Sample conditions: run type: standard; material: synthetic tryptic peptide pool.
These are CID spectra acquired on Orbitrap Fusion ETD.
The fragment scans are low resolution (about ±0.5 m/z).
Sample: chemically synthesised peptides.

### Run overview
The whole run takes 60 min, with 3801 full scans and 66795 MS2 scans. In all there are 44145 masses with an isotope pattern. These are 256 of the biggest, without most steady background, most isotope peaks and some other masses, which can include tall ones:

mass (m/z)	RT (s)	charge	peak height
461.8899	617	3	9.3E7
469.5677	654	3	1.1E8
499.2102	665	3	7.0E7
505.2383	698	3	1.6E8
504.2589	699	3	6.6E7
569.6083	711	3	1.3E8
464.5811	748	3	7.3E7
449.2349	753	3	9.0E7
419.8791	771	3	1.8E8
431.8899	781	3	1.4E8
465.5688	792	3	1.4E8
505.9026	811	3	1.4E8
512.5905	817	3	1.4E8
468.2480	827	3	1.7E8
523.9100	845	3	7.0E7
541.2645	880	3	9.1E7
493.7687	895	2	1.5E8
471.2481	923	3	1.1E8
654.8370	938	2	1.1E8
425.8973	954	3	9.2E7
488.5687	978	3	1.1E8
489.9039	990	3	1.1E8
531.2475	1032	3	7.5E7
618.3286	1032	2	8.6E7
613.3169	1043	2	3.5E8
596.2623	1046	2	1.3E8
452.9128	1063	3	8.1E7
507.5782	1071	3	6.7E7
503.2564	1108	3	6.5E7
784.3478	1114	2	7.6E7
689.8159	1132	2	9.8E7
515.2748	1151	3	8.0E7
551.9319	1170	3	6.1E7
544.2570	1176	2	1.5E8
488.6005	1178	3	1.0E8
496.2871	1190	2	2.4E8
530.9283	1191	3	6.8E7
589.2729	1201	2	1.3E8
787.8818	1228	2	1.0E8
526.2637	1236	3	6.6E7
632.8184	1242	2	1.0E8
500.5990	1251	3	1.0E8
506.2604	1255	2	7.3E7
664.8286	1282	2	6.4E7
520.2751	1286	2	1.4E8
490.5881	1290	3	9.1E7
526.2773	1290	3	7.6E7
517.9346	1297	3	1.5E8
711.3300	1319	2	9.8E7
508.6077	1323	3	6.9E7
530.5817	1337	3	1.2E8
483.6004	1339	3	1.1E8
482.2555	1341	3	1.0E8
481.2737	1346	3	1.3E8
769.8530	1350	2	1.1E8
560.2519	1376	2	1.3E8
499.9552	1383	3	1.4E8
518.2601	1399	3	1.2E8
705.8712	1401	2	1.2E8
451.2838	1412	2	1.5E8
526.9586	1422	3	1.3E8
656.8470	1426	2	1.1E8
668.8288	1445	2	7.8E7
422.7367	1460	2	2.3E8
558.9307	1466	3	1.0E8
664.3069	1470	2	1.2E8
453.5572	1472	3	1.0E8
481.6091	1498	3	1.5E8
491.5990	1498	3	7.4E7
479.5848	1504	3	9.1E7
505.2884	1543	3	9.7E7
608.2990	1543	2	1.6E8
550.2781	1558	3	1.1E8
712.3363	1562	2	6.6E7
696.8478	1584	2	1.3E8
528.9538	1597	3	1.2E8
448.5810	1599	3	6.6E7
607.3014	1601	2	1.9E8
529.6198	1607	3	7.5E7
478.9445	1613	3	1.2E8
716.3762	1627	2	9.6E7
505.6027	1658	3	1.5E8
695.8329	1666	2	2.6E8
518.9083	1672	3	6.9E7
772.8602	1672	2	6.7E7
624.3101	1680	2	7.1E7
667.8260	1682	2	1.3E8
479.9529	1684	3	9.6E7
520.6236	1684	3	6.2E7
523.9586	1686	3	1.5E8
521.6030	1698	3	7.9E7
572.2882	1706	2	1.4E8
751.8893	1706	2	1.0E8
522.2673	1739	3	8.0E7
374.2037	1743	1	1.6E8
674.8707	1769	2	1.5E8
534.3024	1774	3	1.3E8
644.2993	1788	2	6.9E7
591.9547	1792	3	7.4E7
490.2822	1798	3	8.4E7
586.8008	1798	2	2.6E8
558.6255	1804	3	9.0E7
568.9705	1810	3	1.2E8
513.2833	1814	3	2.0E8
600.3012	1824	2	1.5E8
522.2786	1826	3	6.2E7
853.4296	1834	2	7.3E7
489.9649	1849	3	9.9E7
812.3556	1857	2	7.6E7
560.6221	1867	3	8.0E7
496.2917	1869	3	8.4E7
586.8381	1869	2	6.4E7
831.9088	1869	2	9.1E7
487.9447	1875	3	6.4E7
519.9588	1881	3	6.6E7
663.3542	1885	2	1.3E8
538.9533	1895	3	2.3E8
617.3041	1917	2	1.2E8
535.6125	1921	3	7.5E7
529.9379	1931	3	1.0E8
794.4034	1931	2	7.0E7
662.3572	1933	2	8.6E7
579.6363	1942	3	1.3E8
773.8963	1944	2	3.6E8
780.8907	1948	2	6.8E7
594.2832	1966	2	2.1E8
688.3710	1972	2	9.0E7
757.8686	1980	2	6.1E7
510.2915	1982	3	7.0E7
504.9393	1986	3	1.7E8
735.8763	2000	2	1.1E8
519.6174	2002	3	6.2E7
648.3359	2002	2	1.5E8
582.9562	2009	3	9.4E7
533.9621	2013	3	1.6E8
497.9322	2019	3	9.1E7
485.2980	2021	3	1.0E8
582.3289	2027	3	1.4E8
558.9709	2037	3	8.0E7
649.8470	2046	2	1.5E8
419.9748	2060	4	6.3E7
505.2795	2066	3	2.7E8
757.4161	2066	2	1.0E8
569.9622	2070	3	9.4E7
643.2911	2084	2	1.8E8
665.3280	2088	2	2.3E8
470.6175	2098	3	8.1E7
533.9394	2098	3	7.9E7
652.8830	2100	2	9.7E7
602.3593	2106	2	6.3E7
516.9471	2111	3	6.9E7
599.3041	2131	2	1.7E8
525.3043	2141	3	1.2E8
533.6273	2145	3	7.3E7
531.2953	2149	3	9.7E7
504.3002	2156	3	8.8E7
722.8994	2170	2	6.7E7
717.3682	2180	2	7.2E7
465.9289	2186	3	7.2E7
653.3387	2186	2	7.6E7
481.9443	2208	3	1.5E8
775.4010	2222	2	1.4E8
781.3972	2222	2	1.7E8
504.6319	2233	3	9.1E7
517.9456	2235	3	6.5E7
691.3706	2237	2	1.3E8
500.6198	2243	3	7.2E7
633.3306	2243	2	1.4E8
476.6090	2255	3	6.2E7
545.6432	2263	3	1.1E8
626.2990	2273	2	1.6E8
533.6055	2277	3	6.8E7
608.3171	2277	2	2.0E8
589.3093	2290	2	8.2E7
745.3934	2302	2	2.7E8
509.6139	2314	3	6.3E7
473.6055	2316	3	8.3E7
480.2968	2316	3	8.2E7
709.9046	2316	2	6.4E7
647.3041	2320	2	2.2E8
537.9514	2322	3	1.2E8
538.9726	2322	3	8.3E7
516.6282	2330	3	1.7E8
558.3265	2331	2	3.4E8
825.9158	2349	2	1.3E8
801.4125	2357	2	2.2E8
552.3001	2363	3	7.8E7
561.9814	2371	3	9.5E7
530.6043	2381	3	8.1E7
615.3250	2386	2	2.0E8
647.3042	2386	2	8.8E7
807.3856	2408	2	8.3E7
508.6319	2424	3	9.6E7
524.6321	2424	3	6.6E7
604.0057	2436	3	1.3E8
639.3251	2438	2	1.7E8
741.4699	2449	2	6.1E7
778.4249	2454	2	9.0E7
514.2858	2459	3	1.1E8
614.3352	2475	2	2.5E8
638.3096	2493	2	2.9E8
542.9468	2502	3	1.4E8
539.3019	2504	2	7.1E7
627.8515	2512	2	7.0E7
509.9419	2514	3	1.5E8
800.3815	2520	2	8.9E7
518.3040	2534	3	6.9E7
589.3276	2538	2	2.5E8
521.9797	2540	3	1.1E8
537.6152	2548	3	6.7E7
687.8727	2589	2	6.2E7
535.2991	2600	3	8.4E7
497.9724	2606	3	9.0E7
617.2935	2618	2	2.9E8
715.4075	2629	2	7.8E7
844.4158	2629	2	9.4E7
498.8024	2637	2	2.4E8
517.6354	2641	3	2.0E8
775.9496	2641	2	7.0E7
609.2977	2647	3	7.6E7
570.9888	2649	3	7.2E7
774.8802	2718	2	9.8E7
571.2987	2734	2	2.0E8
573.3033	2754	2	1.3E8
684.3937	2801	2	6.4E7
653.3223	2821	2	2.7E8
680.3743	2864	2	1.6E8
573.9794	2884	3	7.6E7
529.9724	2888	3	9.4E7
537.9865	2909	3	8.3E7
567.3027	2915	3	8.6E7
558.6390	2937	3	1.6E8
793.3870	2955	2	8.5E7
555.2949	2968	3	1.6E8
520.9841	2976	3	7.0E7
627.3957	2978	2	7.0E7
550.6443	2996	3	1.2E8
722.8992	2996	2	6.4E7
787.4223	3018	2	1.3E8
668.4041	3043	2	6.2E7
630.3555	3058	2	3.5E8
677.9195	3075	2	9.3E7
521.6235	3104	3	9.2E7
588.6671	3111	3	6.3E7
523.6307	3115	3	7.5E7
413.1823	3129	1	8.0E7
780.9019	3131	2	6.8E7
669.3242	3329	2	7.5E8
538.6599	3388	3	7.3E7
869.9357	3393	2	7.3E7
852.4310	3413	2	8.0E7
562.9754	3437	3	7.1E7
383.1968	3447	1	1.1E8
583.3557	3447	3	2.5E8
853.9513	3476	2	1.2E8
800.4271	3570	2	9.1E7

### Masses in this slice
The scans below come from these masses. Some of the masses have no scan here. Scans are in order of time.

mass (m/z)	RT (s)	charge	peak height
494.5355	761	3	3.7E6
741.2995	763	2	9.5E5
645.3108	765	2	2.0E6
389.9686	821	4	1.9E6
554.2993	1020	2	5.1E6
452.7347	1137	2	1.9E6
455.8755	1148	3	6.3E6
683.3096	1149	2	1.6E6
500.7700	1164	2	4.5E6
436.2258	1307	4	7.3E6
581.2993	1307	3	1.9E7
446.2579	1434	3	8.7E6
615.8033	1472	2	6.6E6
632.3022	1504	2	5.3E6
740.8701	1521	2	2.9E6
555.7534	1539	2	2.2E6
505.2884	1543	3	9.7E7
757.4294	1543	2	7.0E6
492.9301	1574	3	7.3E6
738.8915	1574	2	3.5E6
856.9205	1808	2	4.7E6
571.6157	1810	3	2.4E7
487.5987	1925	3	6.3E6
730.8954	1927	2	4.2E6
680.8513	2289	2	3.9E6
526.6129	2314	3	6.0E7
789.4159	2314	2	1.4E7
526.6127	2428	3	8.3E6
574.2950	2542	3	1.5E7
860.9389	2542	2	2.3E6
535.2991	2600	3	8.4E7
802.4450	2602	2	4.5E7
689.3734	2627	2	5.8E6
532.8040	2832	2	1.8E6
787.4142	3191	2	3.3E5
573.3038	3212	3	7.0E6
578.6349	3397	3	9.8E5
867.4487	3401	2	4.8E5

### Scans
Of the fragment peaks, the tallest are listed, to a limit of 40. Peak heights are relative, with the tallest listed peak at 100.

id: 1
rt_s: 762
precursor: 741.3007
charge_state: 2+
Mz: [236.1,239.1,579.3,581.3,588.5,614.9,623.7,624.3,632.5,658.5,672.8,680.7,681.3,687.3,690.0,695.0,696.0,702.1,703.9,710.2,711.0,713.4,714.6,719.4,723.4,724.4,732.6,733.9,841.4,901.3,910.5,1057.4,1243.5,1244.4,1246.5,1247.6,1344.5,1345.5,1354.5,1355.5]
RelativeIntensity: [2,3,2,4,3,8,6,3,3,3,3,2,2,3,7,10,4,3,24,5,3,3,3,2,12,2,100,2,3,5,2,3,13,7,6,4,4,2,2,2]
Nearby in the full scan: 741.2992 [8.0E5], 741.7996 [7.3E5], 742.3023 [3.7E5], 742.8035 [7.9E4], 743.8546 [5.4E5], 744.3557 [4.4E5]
Annotated peaks: 236.1 y2 | 239.1 b2 | 581.3 b5 | 614.9 b11-H2O(2+) | 672.8 y12(2+) | 695.0 b12-H2O(2+) | 703.9 b12(2+) | 732.6 precursor-H2O(2+) | 841.4 b7 | 901.3 y8 | 910.5 b8-H2O | 1057.4 y9 | 1243.5 y11 | 1244.4 y11 iso1 | 1246.5 b11 | 1247.6 b11 iso1 | 1344.5 y12 | 1345.5 y12 iso1
Interpretation: HTGERPYSC[Carbamidomethyl]SAC[Carbamidomethyl]G, probability 99%

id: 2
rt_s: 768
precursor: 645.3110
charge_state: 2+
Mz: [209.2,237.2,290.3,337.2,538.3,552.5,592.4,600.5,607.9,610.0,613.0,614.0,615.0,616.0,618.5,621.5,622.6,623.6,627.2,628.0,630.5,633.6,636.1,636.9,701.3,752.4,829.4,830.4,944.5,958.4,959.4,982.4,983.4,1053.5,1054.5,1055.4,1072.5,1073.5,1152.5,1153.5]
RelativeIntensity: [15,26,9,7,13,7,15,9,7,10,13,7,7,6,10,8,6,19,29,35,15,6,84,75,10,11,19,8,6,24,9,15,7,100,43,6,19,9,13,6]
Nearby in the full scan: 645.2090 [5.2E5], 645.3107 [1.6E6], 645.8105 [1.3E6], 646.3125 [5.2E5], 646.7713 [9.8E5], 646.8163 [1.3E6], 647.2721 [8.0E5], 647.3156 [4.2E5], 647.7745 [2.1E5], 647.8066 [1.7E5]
Annotated peaks: 209.2 a2 | 237.2 b2 | 290.3 b3-H2O | 538.3 b5 | 636.1 precursor-H2O(2+) | 701.3 b6 | 752.4 y6 | 829.4 b7 | 830.4 b7 iso1 | 958.4 b8 | 959.4 b8 iso1 | 982.4 y8 | 983.4 y8 iso1 | 1053.5 y9 | 1054.5 y9 iso1 | 1072.5 b9 | 1073.5 b9 iso1 | 1152.5 y10 | 1153.5 y10 iso1
Interpretation: HVATEYQENKA, probability 99%

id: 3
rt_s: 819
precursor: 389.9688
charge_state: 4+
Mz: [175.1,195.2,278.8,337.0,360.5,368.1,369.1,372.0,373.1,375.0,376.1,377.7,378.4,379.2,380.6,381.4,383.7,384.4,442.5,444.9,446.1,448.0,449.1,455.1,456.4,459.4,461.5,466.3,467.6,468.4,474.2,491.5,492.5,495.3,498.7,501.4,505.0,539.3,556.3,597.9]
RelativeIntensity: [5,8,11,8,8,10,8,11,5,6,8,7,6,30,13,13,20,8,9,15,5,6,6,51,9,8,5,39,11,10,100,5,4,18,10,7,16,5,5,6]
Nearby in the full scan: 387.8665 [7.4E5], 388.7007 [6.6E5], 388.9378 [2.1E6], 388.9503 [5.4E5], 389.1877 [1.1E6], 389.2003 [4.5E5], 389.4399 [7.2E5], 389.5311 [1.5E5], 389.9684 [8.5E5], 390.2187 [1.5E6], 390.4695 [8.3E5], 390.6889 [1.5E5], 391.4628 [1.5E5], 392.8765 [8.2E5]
Annotated peaks: 175.1 y1 | 195.2 b2 | 278.8 y5(2+) | 380.6 b8(2+) | 444.9 b9(2+) | 455.1 y13(3+) | 456.4 y9(2+) | 459.4 y4 | 474.2 y14(3+) | 501.4 b10(2+) | 505.0 y10(2+) | 539.3 y5-NH3 | 556.3 y5
Interpretation: HGPRTPGGQLPGARR, probability 99%

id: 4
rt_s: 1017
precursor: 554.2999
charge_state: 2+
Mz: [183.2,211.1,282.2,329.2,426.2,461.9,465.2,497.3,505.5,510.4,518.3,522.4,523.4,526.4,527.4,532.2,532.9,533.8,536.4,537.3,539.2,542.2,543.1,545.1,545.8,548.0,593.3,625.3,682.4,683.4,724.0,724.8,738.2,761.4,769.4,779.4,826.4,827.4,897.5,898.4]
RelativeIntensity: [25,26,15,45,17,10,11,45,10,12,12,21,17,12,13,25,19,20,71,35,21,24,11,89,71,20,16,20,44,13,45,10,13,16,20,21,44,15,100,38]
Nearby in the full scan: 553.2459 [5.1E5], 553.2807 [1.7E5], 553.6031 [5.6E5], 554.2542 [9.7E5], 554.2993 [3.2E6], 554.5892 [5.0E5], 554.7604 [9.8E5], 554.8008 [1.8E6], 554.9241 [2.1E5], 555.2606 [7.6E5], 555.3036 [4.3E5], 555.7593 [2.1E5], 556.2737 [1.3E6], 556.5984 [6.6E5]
Annotated peaks: nothing assigned
Interpretation: unidentified

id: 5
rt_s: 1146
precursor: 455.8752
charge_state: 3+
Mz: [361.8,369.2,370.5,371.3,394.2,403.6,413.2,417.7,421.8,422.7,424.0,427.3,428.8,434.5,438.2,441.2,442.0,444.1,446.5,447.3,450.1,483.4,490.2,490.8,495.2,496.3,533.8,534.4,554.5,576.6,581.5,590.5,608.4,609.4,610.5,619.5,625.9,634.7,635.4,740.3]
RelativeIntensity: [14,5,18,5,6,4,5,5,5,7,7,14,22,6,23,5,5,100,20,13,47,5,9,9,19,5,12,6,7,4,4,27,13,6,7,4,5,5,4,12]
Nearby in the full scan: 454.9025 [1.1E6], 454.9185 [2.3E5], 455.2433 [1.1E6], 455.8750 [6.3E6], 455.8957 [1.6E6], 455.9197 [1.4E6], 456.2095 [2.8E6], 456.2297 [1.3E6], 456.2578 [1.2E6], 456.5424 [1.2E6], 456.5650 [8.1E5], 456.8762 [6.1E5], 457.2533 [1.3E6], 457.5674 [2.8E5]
Annotated peaks: 421.8 y8(2+) | 427.3 b7-H2O(2+) | 438.2 y4 | 450.1 precursor-H2O(3+) | 490.2 y9(2+) | 495.2 y5 | 496.3 y5 iso1 | 554.5 y10(2+) | 608.4 y6 | 609.4 y6 iso1 | 740.3 b6-H2O
Interpretation: EEQHSM[Oxidation]LGSGFK, probability 99%

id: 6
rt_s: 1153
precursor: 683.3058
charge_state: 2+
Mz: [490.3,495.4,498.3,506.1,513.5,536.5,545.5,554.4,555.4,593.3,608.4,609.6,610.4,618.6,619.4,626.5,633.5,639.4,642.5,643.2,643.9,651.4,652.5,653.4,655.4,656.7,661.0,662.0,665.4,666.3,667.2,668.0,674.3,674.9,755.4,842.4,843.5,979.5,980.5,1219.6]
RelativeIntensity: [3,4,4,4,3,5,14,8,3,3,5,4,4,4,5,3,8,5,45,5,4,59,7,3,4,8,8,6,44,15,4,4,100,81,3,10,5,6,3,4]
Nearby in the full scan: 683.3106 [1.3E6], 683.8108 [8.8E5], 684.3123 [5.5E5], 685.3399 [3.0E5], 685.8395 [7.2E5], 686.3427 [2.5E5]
Same neutral mass as scan 5, at another charge and at about the same time. Recurring here: scan 5's y5, y6, y9(2+) and y10(2+).
Annotated peaks: 490.3 y9(2+) | 495.4 y5 | 506.1 b4-H2O | 545.5 y10-H2O(2+) | 554.4 y10(2+) | 593.3 b5-H2O | 608.4 y6 | 674.3 precursor-H2O(2+) | 755.4 y7 | 842.4 y8 | 979.5 y9 | 980.5 y9 iso1
Interpretation: EEQHSM[Oxidation]LGSGFK, probability 90%

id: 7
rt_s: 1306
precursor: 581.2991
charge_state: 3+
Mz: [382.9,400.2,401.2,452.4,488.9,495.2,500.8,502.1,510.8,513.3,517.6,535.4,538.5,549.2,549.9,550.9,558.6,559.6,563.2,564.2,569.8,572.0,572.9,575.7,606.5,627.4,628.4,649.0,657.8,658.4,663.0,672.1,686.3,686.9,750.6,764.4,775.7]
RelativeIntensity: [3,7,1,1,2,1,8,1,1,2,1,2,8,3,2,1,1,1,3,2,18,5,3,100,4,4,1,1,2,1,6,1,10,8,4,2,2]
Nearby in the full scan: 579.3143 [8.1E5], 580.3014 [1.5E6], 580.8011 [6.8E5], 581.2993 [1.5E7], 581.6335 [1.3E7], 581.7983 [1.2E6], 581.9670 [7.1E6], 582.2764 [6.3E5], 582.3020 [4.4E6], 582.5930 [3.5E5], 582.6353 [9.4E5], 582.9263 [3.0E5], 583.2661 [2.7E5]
Annotated peaks: 400.2 y3 | 401.2 y3 iso1 | 500.8 y12(3+) | 513.3 y4 | 538.5 y13(3+) | 575.7 precursor-H2O(3+) | 627.4 y5 | 628.4 y5 iso1 | 686.3 y11(2+) | 750.6 y12(2+) | 764.4 y6
Interpretation: ELKGYMQQHNIPQR, probability 99%

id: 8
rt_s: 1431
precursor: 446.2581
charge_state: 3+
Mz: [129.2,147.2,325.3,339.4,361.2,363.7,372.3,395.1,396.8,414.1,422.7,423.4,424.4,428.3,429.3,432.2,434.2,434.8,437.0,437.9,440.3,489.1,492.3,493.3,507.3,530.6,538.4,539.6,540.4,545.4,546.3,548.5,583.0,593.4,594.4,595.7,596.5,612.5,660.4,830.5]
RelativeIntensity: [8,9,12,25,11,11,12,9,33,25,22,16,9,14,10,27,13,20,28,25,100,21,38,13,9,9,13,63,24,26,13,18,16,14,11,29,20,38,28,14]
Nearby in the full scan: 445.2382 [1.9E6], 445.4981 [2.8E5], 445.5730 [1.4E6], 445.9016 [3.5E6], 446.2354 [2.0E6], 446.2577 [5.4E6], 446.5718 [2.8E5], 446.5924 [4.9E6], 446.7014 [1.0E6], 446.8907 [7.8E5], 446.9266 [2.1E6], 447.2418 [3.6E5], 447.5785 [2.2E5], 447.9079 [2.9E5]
Annotated peaks: 129.2 y1-H2O | 147.2 y1 | 339.4 b6(2+) | 361.2 y3 | 396.8 b7(2+) | 432.2 y4 | 440.3 precursor-H2O(3+) | 507.3 b4 | 538.4 b10(2+) | 545.4 y5 | 548.5 y10(2+) | 595.7 b11(2+) | 612.5 y11(2+) | 660.4 y6 | 830.5 y8
Interpretation: LKQHGLDLAVDK, probability 99%

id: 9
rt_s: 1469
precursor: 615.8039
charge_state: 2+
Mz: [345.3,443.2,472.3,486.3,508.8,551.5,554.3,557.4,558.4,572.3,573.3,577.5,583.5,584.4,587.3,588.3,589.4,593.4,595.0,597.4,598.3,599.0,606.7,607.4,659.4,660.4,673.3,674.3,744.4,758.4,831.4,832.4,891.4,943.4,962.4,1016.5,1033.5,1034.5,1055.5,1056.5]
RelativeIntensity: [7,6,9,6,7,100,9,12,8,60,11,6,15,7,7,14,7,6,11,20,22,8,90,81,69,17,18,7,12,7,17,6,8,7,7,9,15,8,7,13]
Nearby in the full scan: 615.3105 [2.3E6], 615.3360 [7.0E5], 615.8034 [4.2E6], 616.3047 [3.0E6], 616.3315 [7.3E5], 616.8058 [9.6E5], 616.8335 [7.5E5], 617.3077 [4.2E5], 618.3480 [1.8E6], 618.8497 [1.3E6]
Annotated peaks: 345.3 y3 | 472.3 b10(2+) | 551.5 y11(2+) | 554.3 b6-H2O | 572.3 b6 | 573.3 b6 iso1 | 588.3 y5 | 589.4 y5 iso1 | 606.7 precursor-H2O(2+) | 659.4 y6 | 660.4 y6 iso1 | 831.4 y8 | 832.4 y8 iso1 | 943.4 b10 | 1056.5 b11
Interpretation: EGGRGDAGWGLR, probability 99%

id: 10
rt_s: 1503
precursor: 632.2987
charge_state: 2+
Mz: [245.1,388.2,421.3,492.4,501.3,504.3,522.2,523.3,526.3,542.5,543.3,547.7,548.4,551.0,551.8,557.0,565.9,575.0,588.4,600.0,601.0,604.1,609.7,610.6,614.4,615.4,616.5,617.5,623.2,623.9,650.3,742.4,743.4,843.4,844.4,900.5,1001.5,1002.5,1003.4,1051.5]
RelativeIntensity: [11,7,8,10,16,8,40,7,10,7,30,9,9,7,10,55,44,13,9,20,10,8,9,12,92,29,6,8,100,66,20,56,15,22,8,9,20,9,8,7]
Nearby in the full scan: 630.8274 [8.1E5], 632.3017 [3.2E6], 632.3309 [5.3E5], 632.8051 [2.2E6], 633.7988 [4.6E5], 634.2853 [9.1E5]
Annotated peaks: 245.1 y2-H2O | 388.2 b3 | 421.3 y4 | 501.3 b4 | 504.3 y5-H2O | 522.2 y5 | 523.3 y5 iso1 | 565.9 b10(2+) | 614.4 b5 | 615.4 b5 iso1 | 623.2 precursor-H2O(2+) | 650.3 y6 | 742.4 b6 | 743.4 b6 iso1 | 843.4 b7 | 844.4 b7 iso1 | 900.5 b8 | 1001.5 b9 | 1002.5 b9 iso1
Interpretation: AC[Carbamidomethyl]RLLQTGTED, probability 90%

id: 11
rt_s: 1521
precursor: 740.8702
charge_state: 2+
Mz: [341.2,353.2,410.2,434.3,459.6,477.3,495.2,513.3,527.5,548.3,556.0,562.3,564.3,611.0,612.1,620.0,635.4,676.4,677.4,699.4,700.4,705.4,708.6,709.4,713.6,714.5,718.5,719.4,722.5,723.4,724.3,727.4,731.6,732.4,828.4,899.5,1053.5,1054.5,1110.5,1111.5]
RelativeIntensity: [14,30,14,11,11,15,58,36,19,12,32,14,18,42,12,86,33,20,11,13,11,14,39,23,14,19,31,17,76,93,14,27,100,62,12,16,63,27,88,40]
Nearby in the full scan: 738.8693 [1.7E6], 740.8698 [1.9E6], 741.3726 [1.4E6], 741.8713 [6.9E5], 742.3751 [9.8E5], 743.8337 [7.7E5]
Annotated peaks: 353.2 b3-H2O | 410.2 b4-H2O | 434.3 y4 | 527.5 y10(2+) | 548.3 y5 | 556.0 y11(2+) | 564.3 b6-H2O | 620.0 y12(2+) | 635.4 y6 | 676.4 y13(2+) | 727.4 b7-H2O | 731.6 precursor-H2O(2+) | 828.4 b8-H2O | 899.5 y8 | 1053.5 y10 | 1054.5 y10 iso1 | 1110.5 y11 | 1111.5 y11 iso1
Interpretation: ELQGPGYTSNSSLK, probability 99%

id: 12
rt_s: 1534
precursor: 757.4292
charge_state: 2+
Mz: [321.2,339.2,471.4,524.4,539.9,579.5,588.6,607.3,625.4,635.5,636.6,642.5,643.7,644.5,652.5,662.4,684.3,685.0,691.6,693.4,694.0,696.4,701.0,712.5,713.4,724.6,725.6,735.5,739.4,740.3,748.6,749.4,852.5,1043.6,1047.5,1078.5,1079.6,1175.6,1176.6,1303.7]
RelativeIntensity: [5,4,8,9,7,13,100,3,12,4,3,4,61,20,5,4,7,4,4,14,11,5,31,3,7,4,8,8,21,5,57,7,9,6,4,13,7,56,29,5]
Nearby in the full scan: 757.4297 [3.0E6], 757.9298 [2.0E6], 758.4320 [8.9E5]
Annotated peaks: 321.2 b3-H2O | 339.2 b3 | 471.4 y4 | 539.9 y10(2+) | 579.5 y11-H2O(2+) | 588.6 y11(2+) | 644.5 b6-H2O | 652.5 y12(2+) | 662.4 b6 | 696.4 y6 | 701.0 y13(2+) | 748.6 precursor-H2O(2+) | 852.5 y8 | 1043.6 b10 | 1078.5 y10 | 1079.6 y10 iso1 | 1175.6 y11 | 1176.6 y11 iso1 | 1303.7 y12
Interpretation: LPQPPEVGPQPARK, probability 99%

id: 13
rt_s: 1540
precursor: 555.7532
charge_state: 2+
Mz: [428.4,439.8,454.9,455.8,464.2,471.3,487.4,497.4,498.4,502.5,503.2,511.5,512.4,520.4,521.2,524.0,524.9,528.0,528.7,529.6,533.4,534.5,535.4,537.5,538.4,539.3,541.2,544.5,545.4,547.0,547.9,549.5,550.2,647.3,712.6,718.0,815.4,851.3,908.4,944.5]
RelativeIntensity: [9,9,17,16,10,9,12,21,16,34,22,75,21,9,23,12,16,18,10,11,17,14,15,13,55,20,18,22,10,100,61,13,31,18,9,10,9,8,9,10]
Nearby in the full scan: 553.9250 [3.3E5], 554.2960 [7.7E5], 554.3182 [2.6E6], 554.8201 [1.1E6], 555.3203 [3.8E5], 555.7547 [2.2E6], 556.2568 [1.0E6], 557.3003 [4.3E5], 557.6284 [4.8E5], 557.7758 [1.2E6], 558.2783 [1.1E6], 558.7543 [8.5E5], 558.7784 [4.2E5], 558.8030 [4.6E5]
Annotated peaks: 454.9 y8(2+) or b8(2+) | 464.2 b4 | 487.4 y5 | 511.5 b9(2+) | 547.0 precursor-H2O(2+) | 647.3 y6 | 851.3 b7 | 908.4 y8 or b8
Interpretation: SDNFC[Carbamidomethyl]RAGLA, probability 99%

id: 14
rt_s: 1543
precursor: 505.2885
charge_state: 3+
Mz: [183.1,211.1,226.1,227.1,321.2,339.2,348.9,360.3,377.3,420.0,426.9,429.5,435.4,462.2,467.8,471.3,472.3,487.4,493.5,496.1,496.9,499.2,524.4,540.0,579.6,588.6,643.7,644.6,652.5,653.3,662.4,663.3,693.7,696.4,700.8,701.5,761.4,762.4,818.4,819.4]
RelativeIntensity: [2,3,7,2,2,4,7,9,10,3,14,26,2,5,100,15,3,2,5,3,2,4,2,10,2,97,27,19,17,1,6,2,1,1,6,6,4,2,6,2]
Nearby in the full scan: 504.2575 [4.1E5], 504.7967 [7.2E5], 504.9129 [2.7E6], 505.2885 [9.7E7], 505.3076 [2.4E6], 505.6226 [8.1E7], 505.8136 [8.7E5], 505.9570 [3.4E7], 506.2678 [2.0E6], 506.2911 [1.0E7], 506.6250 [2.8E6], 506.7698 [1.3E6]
The same neutral mass as scan 12, at another charge and at about the same time. Shared peaks include that scan's b3, b6, y4, y6, y10(2+), y11(2+), y12(2+) and y13(2+).
Annotated peaks: 183.1 a2 | 211.1 b2 | 321.2 b3-H2O | 339.2 b3 | 348.9 y6(2+) | 360.3 y10(3+) | 377.3 y7(2+) | 426.9 y8(2+) | 429.5 y12-H2O(3+) | 467.8 y13(3+) | 471.3 y4 | 472.3 y4 iso1 | 540.0 y10(2+) | 588.6 y11(2+) | 652.5 y12(2+) | 662.4 b6 | 663.3 b6 iso1 | 696.4 y6 | 700.8 y13(2+) | 761.4 b7 | 762.4 b7 iso1 | 818.4 b8 | 819.4 b8 iso1
Interpretation: LPQPPEVGPQPARK, probability 99%

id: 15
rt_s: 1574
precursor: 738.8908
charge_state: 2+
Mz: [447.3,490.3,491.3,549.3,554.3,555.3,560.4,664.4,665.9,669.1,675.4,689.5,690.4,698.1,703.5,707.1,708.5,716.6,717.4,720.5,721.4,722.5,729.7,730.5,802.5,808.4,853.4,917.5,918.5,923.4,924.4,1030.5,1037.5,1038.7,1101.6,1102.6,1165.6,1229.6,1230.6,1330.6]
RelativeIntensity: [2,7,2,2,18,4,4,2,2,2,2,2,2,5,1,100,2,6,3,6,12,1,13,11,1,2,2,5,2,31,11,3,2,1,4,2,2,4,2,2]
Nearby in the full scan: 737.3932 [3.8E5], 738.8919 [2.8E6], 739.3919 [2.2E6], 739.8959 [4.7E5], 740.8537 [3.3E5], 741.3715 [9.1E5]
Annotated peaks: 560.4 y5 | 665.9 b11(2+) | 689.5 y6 | 729.7 precursor-H2O(2+) | 917.5 b7 | 918.5 b7 iso1 | 1030.5 b8 | 1101.6 b9 | 1102.6 b9 iso1 | 1229.6 b10 | 1230.6 b10 iso1
Interpretation: LREM[Oxidation]ELELAQTK, probability 90%

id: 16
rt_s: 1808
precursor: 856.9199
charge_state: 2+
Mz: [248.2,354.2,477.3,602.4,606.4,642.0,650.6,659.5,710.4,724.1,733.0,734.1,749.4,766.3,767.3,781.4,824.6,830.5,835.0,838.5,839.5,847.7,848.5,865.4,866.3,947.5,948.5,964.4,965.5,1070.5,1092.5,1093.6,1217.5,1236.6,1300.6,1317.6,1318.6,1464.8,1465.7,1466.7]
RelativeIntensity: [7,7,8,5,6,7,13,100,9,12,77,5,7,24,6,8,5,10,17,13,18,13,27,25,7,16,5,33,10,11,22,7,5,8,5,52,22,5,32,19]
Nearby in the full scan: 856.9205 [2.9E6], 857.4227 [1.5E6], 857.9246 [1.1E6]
Annotated peaks: 248.2 y2 | 477.3 y4 | 606.4 y5 | 650.6 y11-H2O(2+) | 659.5 y11(2+) | 724.1 y12-H2O(2+) | 733.0 y12(2+) | 749.4 b6 | 766.3 y6 | 767.3 y6 iso1 | 830.5 b7-H2O | 847.7 precursor-H2O(2+) | 848.5 b7 | 865.4 y7 | 866.3 y7 iso1 | 947.5 b8 | 948.5 b8 iso1 | 964.4 y8 | 965.5 y8 iso1 | 1092.5 y9 | 1093.6 y9 iso1 | 1236.6 b10 | 1300.6 y11-NH3 | 1317.6 y11 | 1318.6 y11 iso1 | 1464.8 y12 | 1465.7 b12 | 1466.7 b12 iso1
Interpretation: TFFPQKVVC[Carbamidomethyl]ENDTK, probability 99%

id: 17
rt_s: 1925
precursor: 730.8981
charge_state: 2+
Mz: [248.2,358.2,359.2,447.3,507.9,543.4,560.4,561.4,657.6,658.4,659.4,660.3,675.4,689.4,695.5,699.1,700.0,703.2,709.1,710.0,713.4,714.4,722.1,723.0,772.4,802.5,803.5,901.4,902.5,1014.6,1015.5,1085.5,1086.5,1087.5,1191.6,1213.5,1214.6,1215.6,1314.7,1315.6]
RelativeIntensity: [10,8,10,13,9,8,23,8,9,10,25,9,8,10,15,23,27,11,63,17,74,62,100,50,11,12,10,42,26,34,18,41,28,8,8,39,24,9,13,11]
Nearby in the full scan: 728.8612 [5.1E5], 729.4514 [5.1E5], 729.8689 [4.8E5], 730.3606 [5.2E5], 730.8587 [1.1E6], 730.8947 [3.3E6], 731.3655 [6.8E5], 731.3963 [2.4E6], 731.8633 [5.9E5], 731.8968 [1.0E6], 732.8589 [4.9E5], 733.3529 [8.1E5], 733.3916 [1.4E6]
Compared with scan 15, this peptide measures about 15.99 Da lighter. Recurring here: scan 15's y5 and y6. Moved by the same mass: scan 15's b7 to 901.4, b8 to 1014.6, b9 to 1085.5, b10 to 1213.5.
Annotated peaks: 248.2 y2 | 358.2 y3-H2O | 359.2 y3-NH3 | 447.3 y4 | 507.9 b8(2+) | 543.4 y5-NH3 | 560.4 y5 | 561.4 y5 iso1 | 659.4 b5 | 660.3 b5 iso1 | 689.4 y6 | 722.1 precursor-H2O(2+) | 772.4 b6 | 802.5 y7 | 901.4 b7 | 902.5 b7 iso1 | 1014.6 b8 | 1015.5 b8 iso1 | 1085.5 b9 | 1086.5 b9 iso1 | 1191.6 y10 | 1213.5 b10 | 1214.6 b10 iso1 | 1314.7 b11 | 1315.6 b11 iso1
Interpretation: LREMELELAQTK, probability 90%

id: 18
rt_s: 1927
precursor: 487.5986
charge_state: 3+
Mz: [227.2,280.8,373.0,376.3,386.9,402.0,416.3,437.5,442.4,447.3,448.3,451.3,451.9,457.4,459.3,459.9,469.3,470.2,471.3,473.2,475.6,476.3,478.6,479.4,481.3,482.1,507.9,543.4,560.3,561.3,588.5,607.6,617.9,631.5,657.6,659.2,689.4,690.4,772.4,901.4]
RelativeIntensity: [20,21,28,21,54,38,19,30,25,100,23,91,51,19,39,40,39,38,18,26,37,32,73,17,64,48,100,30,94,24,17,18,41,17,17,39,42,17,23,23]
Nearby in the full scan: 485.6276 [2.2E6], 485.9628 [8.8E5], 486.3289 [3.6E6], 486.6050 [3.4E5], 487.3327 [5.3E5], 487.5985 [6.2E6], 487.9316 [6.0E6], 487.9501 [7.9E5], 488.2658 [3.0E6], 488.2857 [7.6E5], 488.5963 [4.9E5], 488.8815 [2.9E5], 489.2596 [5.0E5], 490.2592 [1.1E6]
Same neutral mass as scan 17, in a different charge state and at about the same time. Recurring here: that scan's b5, b6, b7, b8(2+), y4, y5 and y6.
Annotated peaks: 280.8 y5(2+) | 376.3 y3 | 386.9 b6(2+) | 402.0 y7(2+) | 442.4 b7-H2O(2+) | 447.3 y4 | 448.3 y4 iso1 | 451.3 b7(2+) | 457.4 y8-H2O(2+) | 507.9 b8(2+) | 543.4 b9(2+) | 560.3 y5 | 561.3 y5 iso1 | 607.6 b10(2+) | 659.2 b5 | 689.4 y6 | 690.4 y6 iso1 | 772.4 b6 | 901.4 b7
Interpretation: LREMELELAQTK, probability 99%

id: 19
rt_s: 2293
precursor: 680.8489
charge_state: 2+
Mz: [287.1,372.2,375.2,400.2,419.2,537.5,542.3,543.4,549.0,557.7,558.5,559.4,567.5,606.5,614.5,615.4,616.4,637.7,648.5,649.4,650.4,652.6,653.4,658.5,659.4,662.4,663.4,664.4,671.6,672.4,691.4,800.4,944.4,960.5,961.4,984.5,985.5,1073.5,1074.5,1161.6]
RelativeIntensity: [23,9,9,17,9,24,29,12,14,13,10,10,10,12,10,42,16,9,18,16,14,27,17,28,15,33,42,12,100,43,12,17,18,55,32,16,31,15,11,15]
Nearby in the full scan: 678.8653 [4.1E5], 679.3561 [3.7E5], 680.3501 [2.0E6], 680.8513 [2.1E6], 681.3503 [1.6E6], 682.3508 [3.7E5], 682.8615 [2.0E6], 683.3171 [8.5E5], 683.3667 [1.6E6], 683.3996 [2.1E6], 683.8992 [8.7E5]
Annotated peaks: 372.2 b4 | 614.5 b6 | 615.4 b12(2+) | 671.6 precursor-H2O(2+) | 944.4 b9 | 984.5 b10-NH3 | 1073.5 y10-NH3 | 1074.5 y10-NH3 iso1 | 1161.6 y11
Interpretation: AQATNKC[Carbamidomethyl]GLGLDL, probability 99%

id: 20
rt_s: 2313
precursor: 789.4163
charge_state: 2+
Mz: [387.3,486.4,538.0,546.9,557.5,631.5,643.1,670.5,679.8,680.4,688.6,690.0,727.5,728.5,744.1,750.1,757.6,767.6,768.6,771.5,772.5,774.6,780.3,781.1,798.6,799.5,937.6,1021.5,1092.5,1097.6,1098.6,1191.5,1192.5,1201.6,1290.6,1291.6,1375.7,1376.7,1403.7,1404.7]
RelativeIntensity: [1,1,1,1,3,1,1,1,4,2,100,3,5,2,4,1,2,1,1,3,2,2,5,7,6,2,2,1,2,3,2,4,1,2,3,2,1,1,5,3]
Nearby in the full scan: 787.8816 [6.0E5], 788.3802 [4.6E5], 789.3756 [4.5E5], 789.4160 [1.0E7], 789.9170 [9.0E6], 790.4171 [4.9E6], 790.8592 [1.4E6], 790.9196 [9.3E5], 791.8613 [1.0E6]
Annotated peaks: 486.4 y4 | 557.5 y5 | 688.6 y12(2+) | 727.5 y7 | 728.5 y7 iso1 | 780.3 b6 | 798.6 y8 | 799.5 y8 iso1 | 937.6 y9-NH3 | 1021.5 b9 | 1092.5 b10 | 1097.6 y10-NH3 | 1098.6 y10-NH3 iso1 | 1191.5 b11 | 1192.5 b11 iso1 | 1290.6 b12 | 1291.6 b12 iso1 | 1403.7 b13 | 1404.7 b13 iso1
Interpretation: SDNFC[Carbamidomethyl]RAGLAVVLR, probability 99%

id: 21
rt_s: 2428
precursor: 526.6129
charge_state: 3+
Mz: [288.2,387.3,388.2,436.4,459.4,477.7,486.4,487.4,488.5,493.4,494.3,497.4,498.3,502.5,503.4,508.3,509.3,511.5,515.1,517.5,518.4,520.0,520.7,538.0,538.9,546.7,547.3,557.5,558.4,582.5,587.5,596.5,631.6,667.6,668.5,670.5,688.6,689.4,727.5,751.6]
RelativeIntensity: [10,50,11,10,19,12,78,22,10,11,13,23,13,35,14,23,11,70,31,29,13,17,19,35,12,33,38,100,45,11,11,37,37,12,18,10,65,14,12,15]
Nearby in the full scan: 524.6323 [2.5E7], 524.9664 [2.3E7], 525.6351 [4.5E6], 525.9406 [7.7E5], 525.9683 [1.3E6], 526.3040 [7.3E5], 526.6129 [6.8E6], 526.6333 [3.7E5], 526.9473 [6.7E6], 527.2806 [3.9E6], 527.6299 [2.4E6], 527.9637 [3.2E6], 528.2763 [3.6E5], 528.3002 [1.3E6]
Same neutral mass as scan 20, at another charge, but 2 min later. Shared peaks include scan 20's y4, y5, y7 and y12(2+).
Annotated peaks: 288.2 y2 | 387.3 y3 | 388.2 y3 iso1 | 477.7 y9(2+) | 486.4 y4 | 487.4 y4 iso1 | 511.5 b9(2+) | 520.7 precursor-H2O(3+) | 546.7 b10(2+) | 557.5 y5 | 558.4 y5 iso1 | 596.5 b11(2+) | 631.6 y11(2+) | 670.5 y6 | 688.6 y12(2+) | 727.5 y7
Interpretation: SDNFC[Carbamidomethyl]RAGLAVVLR, probability 99%

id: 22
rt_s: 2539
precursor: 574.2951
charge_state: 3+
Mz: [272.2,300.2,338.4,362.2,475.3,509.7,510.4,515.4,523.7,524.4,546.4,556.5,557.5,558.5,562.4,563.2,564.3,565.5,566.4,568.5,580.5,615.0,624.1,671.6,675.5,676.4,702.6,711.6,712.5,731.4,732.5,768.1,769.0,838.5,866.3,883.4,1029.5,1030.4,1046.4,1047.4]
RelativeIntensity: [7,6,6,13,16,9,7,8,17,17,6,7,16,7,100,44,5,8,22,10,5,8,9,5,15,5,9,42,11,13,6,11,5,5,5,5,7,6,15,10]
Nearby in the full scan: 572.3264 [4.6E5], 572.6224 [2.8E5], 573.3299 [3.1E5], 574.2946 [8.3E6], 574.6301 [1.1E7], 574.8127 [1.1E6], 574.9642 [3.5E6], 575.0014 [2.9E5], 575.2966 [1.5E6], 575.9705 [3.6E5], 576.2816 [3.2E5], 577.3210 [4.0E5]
Annotated peaks: 272.2 a2 | 300.2 b2 | 338.4 y6(2+) | 362.2 y3 | 475.3 y4 | 523.7 b8(2+) | 562.4 y5 | 563.2 y5 iso1 | 568.5 precursor-H2O(3+) | 580.5 b9(2+) | 615.0 b10-H2O(2+) | 624.1 b10(2+) | 675.5 y6 | 676.4 y6 iso1 | 702.6 y12-H2O(2+) | 711.6 y12(2+) | 768.1 y13(2+) | 838.5 y7 | 883.4 b7 | 1046.4 b8 | 1047.4 b8 iso1
Interpretation: WLFHSPDYISISQK, probability 99%

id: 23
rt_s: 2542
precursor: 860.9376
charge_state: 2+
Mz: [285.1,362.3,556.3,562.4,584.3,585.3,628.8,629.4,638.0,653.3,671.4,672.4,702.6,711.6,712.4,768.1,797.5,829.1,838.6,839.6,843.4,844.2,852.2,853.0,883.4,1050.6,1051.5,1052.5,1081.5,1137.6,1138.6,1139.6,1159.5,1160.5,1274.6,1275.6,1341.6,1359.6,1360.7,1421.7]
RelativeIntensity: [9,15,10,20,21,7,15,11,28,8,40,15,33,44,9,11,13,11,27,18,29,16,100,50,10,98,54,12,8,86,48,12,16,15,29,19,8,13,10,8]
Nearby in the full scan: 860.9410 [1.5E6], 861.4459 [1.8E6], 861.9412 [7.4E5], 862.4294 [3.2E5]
Same neutral mass as scan 22, at another charge and at about the same time. The peaks in common include that scan's b7, y3, y5, y7, y12(2+) and y13(2+).
Annotated peaks: 362.3 y3 | 556.3 a4 | 562.4 y5 | 584.3 b4 | 585.3 b4 iso1 | 628.8 y11-H2O(2+) | 638.0 y11(2+) | 653.3 b5-H2O | 671.4 b5 | 672.4 b5 iso1 | 702.6 y12-H2O(2+) | 711.6 y12(2+) | 768.1 y13(2+) | 838.6 y7 | 839.6 y7 iso1 | 852.2 precursor-H2O(2+) | 883.4 b7 | 1050.6 y9 | 1051.5 y9 iso1 | 1137.6 y10 | 1138.6 y10 iso1 | 1159.5 b9 | 1160.5 b9 iso1 | 1274.6 y11 | 1275.6 y11 iso1 | 1341.6 b11-H2O | 1359.6 b11 | 1360.7 b11 iso1 | 1421.7 y12
Interpretation: WLFHSPDYISISQK, probability 99%

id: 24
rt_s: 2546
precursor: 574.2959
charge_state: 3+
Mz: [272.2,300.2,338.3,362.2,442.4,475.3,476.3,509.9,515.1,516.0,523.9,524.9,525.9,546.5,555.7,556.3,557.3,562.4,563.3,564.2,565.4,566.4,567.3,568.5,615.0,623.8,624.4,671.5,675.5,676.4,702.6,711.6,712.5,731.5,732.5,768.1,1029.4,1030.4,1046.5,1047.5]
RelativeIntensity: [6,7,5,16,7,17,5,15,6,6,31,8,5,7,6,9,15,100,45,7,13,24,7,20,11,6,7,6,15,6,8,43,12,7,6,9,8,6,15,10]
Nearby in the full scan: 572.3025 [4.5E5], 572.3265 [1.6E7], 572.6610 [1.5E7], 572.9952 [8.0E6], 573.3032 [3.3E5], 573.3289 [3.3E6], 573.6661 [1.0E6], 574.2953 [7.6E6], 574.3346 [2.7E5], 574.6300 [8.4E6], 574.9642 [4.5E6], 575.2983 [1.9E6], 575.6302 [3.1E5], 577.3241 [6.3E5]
The same precursor as scan 22 and at about the same time. Shared peaks include scan 22's b10(2+), y3, y4, y5, y6, y6(2+), y12(2+) and y13(2+).
Annotated peaks: 272.2 a2 | 300.2 b2 | 338.3 y6(2+) | 362.2 y3 | 442.4 b7(2+) | 475.3 y4 | 476.3 y4 iso1 | 523.9 b8(2+) | 556.3 a4 | 562.4 y5 | 563.3 y5 iso1 | 566.4 b4-H2O | 567.3 b4-H2O iso1 | 568.5 precursor-H2O(3+) | 615.0 b10-H2O(2+) | 623.8 b10(2+) | 675.5 y6 | 676.4 y6 iso1 | 702.6 y12-H2O(2+) | 711.6 y12(2+) | 768.1 y13(2+) | 1046.5 b8 | 1047.5 b8 iso1
Interpretation: WLFHSPDYISISQK, probability 99%

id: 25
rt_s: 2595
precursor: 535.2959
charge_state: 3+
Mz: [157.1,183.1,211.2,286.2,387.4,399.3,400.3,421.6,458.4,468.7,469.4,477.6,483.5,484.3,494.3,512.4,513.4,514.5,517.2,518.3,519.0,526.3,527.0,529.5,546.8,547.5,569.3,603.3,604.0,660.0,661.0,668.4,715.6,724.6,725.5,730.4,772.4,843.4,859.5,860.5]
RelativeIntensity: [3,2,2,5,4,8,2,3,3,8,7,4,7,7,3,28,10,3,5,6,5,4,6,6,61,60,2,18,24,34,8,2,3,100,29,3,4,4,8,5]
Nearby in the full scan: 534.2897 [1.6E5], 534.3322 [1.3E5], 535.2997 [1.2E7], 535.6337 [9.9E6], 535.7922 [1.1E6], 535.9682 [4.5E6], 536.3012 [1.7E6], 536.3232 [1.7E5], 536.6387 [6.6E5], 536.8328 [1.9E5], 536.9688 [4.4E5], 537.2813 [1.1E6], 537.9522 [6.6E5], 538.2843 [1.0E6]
Annotated peaks: 286.2 b3 | 387.4 y6(2+) | 399.3 b4 | 400.3 b4 iso1 | 468.7 y7(2+) | 494.3 b5-H2O | 512.4 b5 | 513.4 b5 iso1 | 518.3 y8(2+) | 529.5 precursor-H2O(3+) | 546.8 y9(2+) | 569.3 b6 | 603.3 y10(2+) | 660.0 y11(2+) | 668.4 b7 | 724.6 y12(2+)
Interpretation: GVELLGVYERELAR, probability 90%

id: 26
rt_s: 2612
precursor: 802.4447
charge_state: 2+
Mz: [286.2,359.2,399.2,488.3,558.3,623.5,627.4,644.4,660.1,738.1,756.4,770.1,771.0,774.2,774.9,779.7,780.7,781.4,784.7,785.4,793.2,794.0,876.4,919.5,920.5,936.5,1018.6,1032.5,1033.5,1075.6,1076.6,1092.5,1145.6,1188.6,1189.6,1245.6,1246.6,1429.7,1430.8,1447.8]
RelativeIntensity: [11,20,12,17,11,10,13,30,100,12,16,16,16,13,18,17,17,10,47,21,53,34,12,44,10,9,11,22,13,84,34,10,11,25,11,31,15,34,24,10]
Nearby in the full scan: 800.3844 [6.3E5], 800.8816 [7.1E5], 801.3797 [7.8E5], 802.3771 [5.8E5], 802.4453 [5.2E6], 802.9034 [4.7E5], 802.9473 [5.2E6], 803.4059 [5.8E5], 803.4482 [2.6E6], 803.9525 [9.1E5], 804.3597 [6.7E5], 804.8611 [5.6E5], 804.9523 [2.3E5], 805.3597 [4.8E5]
Same neutral mass as scan 25, in a different charge state and at about the same time. Recurring here: scan 25's b3, b4 and y11(2+).
Annotated peaks: 286.2 b3 | 359.2 y3 | 399.2 b4 | 488.3 y4 | 623.5 b11(2+) | 627.4 y5-NH3 | 644.4 y5 | 660.1 y11(2+) | 756.4 y6-NH3 | 774.2 y13(2+) | 793.2 precursor-H2O(2+) | 919.5 y7-NH3 | 920.5 y7-NH3 iso1 | 936.5 y7 | 1018.6 y8-NH3 | 1075.6 y9-NH3 | 1076.6 y9-NH3 iso1 | 1092.5 y9 | 1188.6 y10-NH3 | 1189.6 y10-NH3 iso1 | 1245.6 b11 | 1246.6 b11 iso1 | 1429.7 b13 | 1447.8 y12
Interpretation: GVELLGVYERELAR, probability 99%

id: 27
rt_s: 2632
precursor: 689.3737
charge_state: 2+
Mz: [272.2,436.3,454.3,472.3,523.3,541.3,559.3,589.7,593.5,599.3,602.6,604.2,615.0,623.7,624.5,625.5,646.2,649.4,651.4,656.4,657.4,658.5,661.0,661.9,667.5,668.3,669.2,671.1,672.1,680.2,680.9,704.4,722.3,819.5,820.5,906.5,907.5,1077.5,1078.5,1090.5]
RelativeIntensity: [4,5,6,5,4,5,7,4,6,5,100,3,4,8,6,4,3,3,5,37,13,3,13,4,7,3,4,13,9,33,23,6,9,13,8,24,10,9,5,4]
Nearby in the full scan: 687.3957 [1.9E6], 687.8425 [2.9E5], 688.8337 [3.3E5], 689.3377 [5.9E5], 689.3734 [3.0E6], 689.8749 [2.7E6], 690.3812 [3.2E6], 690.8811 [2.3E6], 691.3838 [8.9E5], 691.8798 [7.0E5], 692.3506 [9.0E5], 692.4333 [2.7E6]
Annotated peaks: 272.2 b3 | 602.6 y11(2+) | 656.4 y6 | 657.4 y6 iso1 | 680.2 precursor-H2O(2+) | 704.4 b7-H2O | 722.3 b7 | 819.5 y7 | 820.5 y7 iso1 | 906.5 y8 | 907.5 y8 iso1 | 1090.5 b11
Interpretation: SSPSLSYPSALRL, probability 99%

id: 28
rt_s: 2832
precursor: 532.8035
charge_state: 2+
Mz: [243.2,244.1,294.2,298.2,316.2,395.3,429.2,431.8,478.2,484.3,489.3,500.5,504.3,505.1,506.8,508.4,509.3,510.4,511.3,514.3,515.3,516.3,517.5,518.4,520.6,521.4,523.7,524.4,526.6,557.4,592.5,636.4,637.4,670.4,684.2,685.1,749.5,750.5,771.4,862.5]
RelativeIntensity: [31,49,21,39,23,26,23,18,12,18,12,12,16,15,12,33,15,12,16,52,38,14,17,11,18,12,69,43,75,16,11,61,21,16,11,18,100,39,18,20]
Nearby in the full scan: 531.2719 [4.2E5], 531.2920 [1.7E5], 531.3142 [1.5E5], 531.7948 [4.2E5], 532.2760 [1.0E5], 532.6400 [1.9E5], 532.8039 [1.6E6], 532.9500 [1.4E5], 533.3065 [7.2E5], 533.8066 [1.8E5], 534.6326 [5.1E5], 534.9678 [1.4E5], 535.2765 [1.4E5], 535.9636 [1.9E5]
Annotated peaks: 294.2 y2 | 298.2 b3-H2O | 316.2 b3 | 395.3 y3 | 429.2 b4 | 431.8 y7(2+) | 508.4 y4 | 509.3 y4 iso1 | 523.7 precursor-H2O(2+) | 557.4 b5 | 636.4 y5 | 637.4 y5 iso1 | 670.4 b6 | 749.5 y6 | 750.5 y6 iso1 | 771.4 b7 | 862.5 y7
Interpretation: DSILQLTFK, probability 99%

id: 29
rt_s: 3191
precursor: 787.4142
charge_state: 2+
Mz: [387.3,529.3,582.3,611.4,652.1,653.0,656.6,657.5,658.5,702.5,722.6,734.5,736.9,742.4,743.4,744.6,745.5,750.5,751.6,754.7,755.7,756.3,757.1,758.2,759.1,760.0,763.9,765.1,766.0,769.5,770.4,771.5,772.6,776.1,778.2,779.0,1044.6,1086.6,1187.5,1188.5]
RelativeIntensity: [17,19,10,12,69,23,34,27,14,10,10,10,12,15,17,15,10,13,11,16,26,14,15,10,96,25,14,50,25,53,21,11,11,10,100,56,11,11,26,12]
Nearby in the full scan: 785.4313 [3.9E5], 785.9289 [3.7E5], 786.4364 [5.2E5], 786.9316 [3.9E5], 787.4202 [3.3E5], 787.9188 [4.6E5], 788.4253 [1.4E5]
Annotated peaks: 387.3 b4 | 611.4 y6-H2O | 778.2 precursor-H2O(2+) | 1044.6 b11 | 1086.6 y11 | 1187.5 y12 | 1188.5 y12 iso1
Interpretation: KNGSTAVAESVASPQK, probability 35%

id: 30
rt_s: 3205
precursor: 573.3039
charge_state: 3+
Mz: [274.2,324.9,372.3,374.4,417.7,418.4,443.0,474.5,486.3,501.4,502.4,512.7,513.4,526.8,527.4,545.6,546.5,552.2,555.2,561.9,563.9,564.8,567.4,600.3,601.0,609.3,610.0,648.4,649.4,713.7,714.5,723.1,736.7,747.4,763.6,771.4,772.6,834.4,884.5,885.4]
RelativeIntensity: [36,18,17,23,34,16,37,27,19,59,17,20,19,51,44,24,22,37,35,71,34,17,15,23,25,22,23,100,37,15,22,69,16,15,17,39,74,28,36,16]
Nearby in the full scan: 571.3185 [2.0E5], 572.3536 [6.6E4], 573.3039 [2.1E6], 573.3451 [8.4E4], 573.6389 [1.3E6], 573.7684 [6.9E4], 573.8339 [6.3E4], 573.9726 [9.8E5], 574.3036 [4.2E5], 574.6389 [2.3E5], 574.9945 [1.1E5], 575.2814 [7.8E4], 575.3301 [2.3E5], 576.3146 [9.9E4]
Annotated peaks: 274.2 y2 | 324.9 y5(2+) | 374.4 y6(2+) | 417.7 y7(2+) | 443.0 b7(2+) | 474.5 y8(2+) | 486.3 b8(2+) | 501.4 y4 | 502.4 y4 iso1 | 526.8 b9-H2O(2+) | 567.4 precursor-H2O(3+) | 600.3 b10-H2O(2+) | 609.3 b10(2+) | 648.4 y5 | 649.4 y5 iso1 | 723.1 b12(2+) | 747.4 y6 | 763.6 b13-H2O(2+) | 771.4 b6 | 772.6 b13(2+) | 834.4 y7 | 884.5 b7 | 885.4 b7 iso1
Interpretation: DIEHYILSVM[Oxidation]NIVR, probability 99%

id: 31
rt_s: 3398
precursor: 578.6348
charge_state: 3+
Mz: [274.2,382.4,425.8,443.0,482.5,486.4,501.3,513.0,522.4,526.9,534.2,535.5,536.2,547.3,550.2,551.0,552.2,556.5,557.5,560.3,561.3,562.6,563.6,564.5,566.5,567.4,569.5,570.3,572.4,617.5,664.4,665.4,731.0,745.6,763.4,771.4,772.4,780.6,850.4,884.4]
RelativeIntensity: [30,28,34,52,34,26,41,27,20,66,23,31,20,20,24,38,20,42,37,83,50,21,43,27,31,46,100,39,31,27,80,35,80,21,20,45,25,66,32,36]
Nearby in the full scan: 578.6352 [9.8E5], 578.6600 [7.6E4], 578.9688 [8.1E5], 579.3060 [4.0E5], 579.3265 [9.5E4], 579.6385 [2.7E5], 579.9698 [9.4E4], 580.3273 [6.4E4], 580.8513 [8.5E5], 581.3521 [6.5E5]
Relative to scan 30, this peptide measures about 15.99 Da heavier. Shared peaks include that scan's b6, b7, b7(2+), b8(2+), y2 and y4. Shifted by that mass, divided by the ion's charge: that scan's b10(2+) to 617.5, b12(2+) to 731.0, b13(2+) to 780.6, y5 to 664.4, y6 to 763.4.
Annotated peaks: 274.2 y2 | 382.4 y6(2+) | 425.8 y7(2+) | 443.0 b7(2+) | 482.5 y8(2+) | 486.4 b8(2+) | 501.3 y4 | 536.2 b9(2+) | 617.5 b10(2+) | 664.4 y5 | 665.4 y5 iso1 | 731.0 b12(2+) | 763.4 y6 | 771.4 b6 | 772.4 b6 iso1 | 780.6 b13(2+) | 850.4 y7 | 884.4 b7
Interpretation: DIEHYILSVM[Dioxidation]NIVR, probability 90%

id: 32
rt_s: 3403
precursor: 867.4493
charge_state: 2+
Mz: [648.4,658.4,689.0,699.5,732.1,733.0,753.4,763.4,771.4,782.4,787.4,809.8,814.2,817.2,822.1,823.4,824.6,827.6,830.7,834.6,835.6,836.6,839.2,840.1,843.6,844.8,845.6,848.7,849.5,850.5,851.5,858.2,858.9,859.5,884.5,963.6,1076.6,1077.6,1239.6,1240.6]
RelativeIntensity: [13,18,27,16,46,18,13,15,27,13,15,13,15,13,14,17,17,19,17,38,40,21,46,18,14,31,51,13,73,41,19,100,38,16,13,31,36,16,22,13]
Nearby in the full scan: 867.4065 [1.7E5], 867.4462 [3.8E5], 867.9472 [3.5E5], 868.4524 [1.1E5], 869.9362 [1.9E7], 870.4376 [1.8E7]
Same neutral mass as scan 31, in a different charge state and at about the same time. The peaks in common include that scan's b6, b7 and y6.
Annotated peaks: 658.4 b5 | 689.0 y11(2+) | 753.4 b6-H2O or y12(2+) | 763.4 y6 | 771.4 b6 | 858.2 precursor-H2O(2+) | 884.5 b7 | 963.6 y8 | 1076.6 y9 | 1077.6 y9 iso1 | 1239.6 y10 | 1240.6 y10 iso1
Interpretation: DIEHYILSVM[Dioxidation]NIVR, probability 85%

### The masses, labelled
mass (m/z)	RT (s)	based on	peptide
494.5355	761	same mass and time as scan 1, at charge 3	HTGERPYSC[Carbamidomethyl]SAC[Carbamidomethyl]G
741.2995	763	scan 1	HTGERPYSC[Carbamidomethyl]SAC[Carbamidomethyl]G
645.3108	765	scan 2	HVATEYQENKA
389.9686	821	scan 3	HGPRTPGGQLPGARR
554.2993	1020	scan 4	unlabelled
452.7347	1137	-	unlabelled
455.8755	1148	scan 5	EEQHSM[Oxidation]LGSGFK
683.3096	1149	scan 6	EEQHSM[Oxidation]LGSGFK
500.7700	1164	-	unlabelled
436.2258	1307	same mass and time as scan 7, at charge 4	ELKGYMQQHNIPQR
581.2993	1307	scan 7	ELKGYMQQHNIPQR
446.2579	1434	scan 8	LKQHGLDLAVDK
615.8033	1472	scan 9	EGGRGDAGWGLR
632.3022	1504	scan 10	AC[Carbamidomethyl]RLLQTGTED
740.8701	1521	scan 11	ELQGPGYTSNSSLK
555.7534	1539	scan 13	SDNFC[Carbamidomethyl]RAGLA
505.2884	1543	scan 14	LPQPPEVGPQPARK
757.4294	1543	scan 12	LPQPPEVGPQPARK
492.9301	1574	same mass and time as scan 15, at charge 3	LREM[Oxidation]ELELAQTK
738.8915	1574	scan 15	LREM[Oxidation]ELELAQTK
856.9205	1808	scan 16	TFFPQKVVC[Carbamidomethyl]ENDTK
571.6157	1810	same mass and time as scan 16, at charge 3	TFFPQKVVC[Carbamidomethyl]ENDTK
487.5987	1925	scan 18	LREMELELAQTK
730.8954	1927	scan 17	LREMELELAQTK
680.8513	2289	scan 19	AQATNKC[Carbamidomethyl]GLGLDL
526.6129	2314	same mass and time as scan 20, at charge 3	SDNFC[Carbamidomethyl]RAGLAVVLR
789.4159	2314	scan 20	SDNFC[Carbamidomethyl]RAGLAVVLR
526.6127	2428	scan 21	SDNFC[Carbamidomethyl]RAGLAVVLR
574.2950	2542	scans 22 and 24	WLFHSPDYISISQK
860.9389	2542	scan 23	WLFHSPDYISISQK
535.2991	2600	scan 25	GVELLGVYERELAR
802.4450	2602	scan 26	GVELLGVYERELAR
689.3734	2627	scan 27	SSPSLSYPSALRL
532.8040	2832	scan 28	DSILQLTFK
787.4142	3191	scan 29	KNGSTAVAESVASPQK (only a guess)
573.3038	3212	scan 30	DIEHYILSVM[Oxidation]NIVR
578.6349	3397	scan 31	DIEHYILSVM[Dioxidation]NIVR
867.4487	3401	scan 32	DIEHYILSVM[Dioxidation]NIVR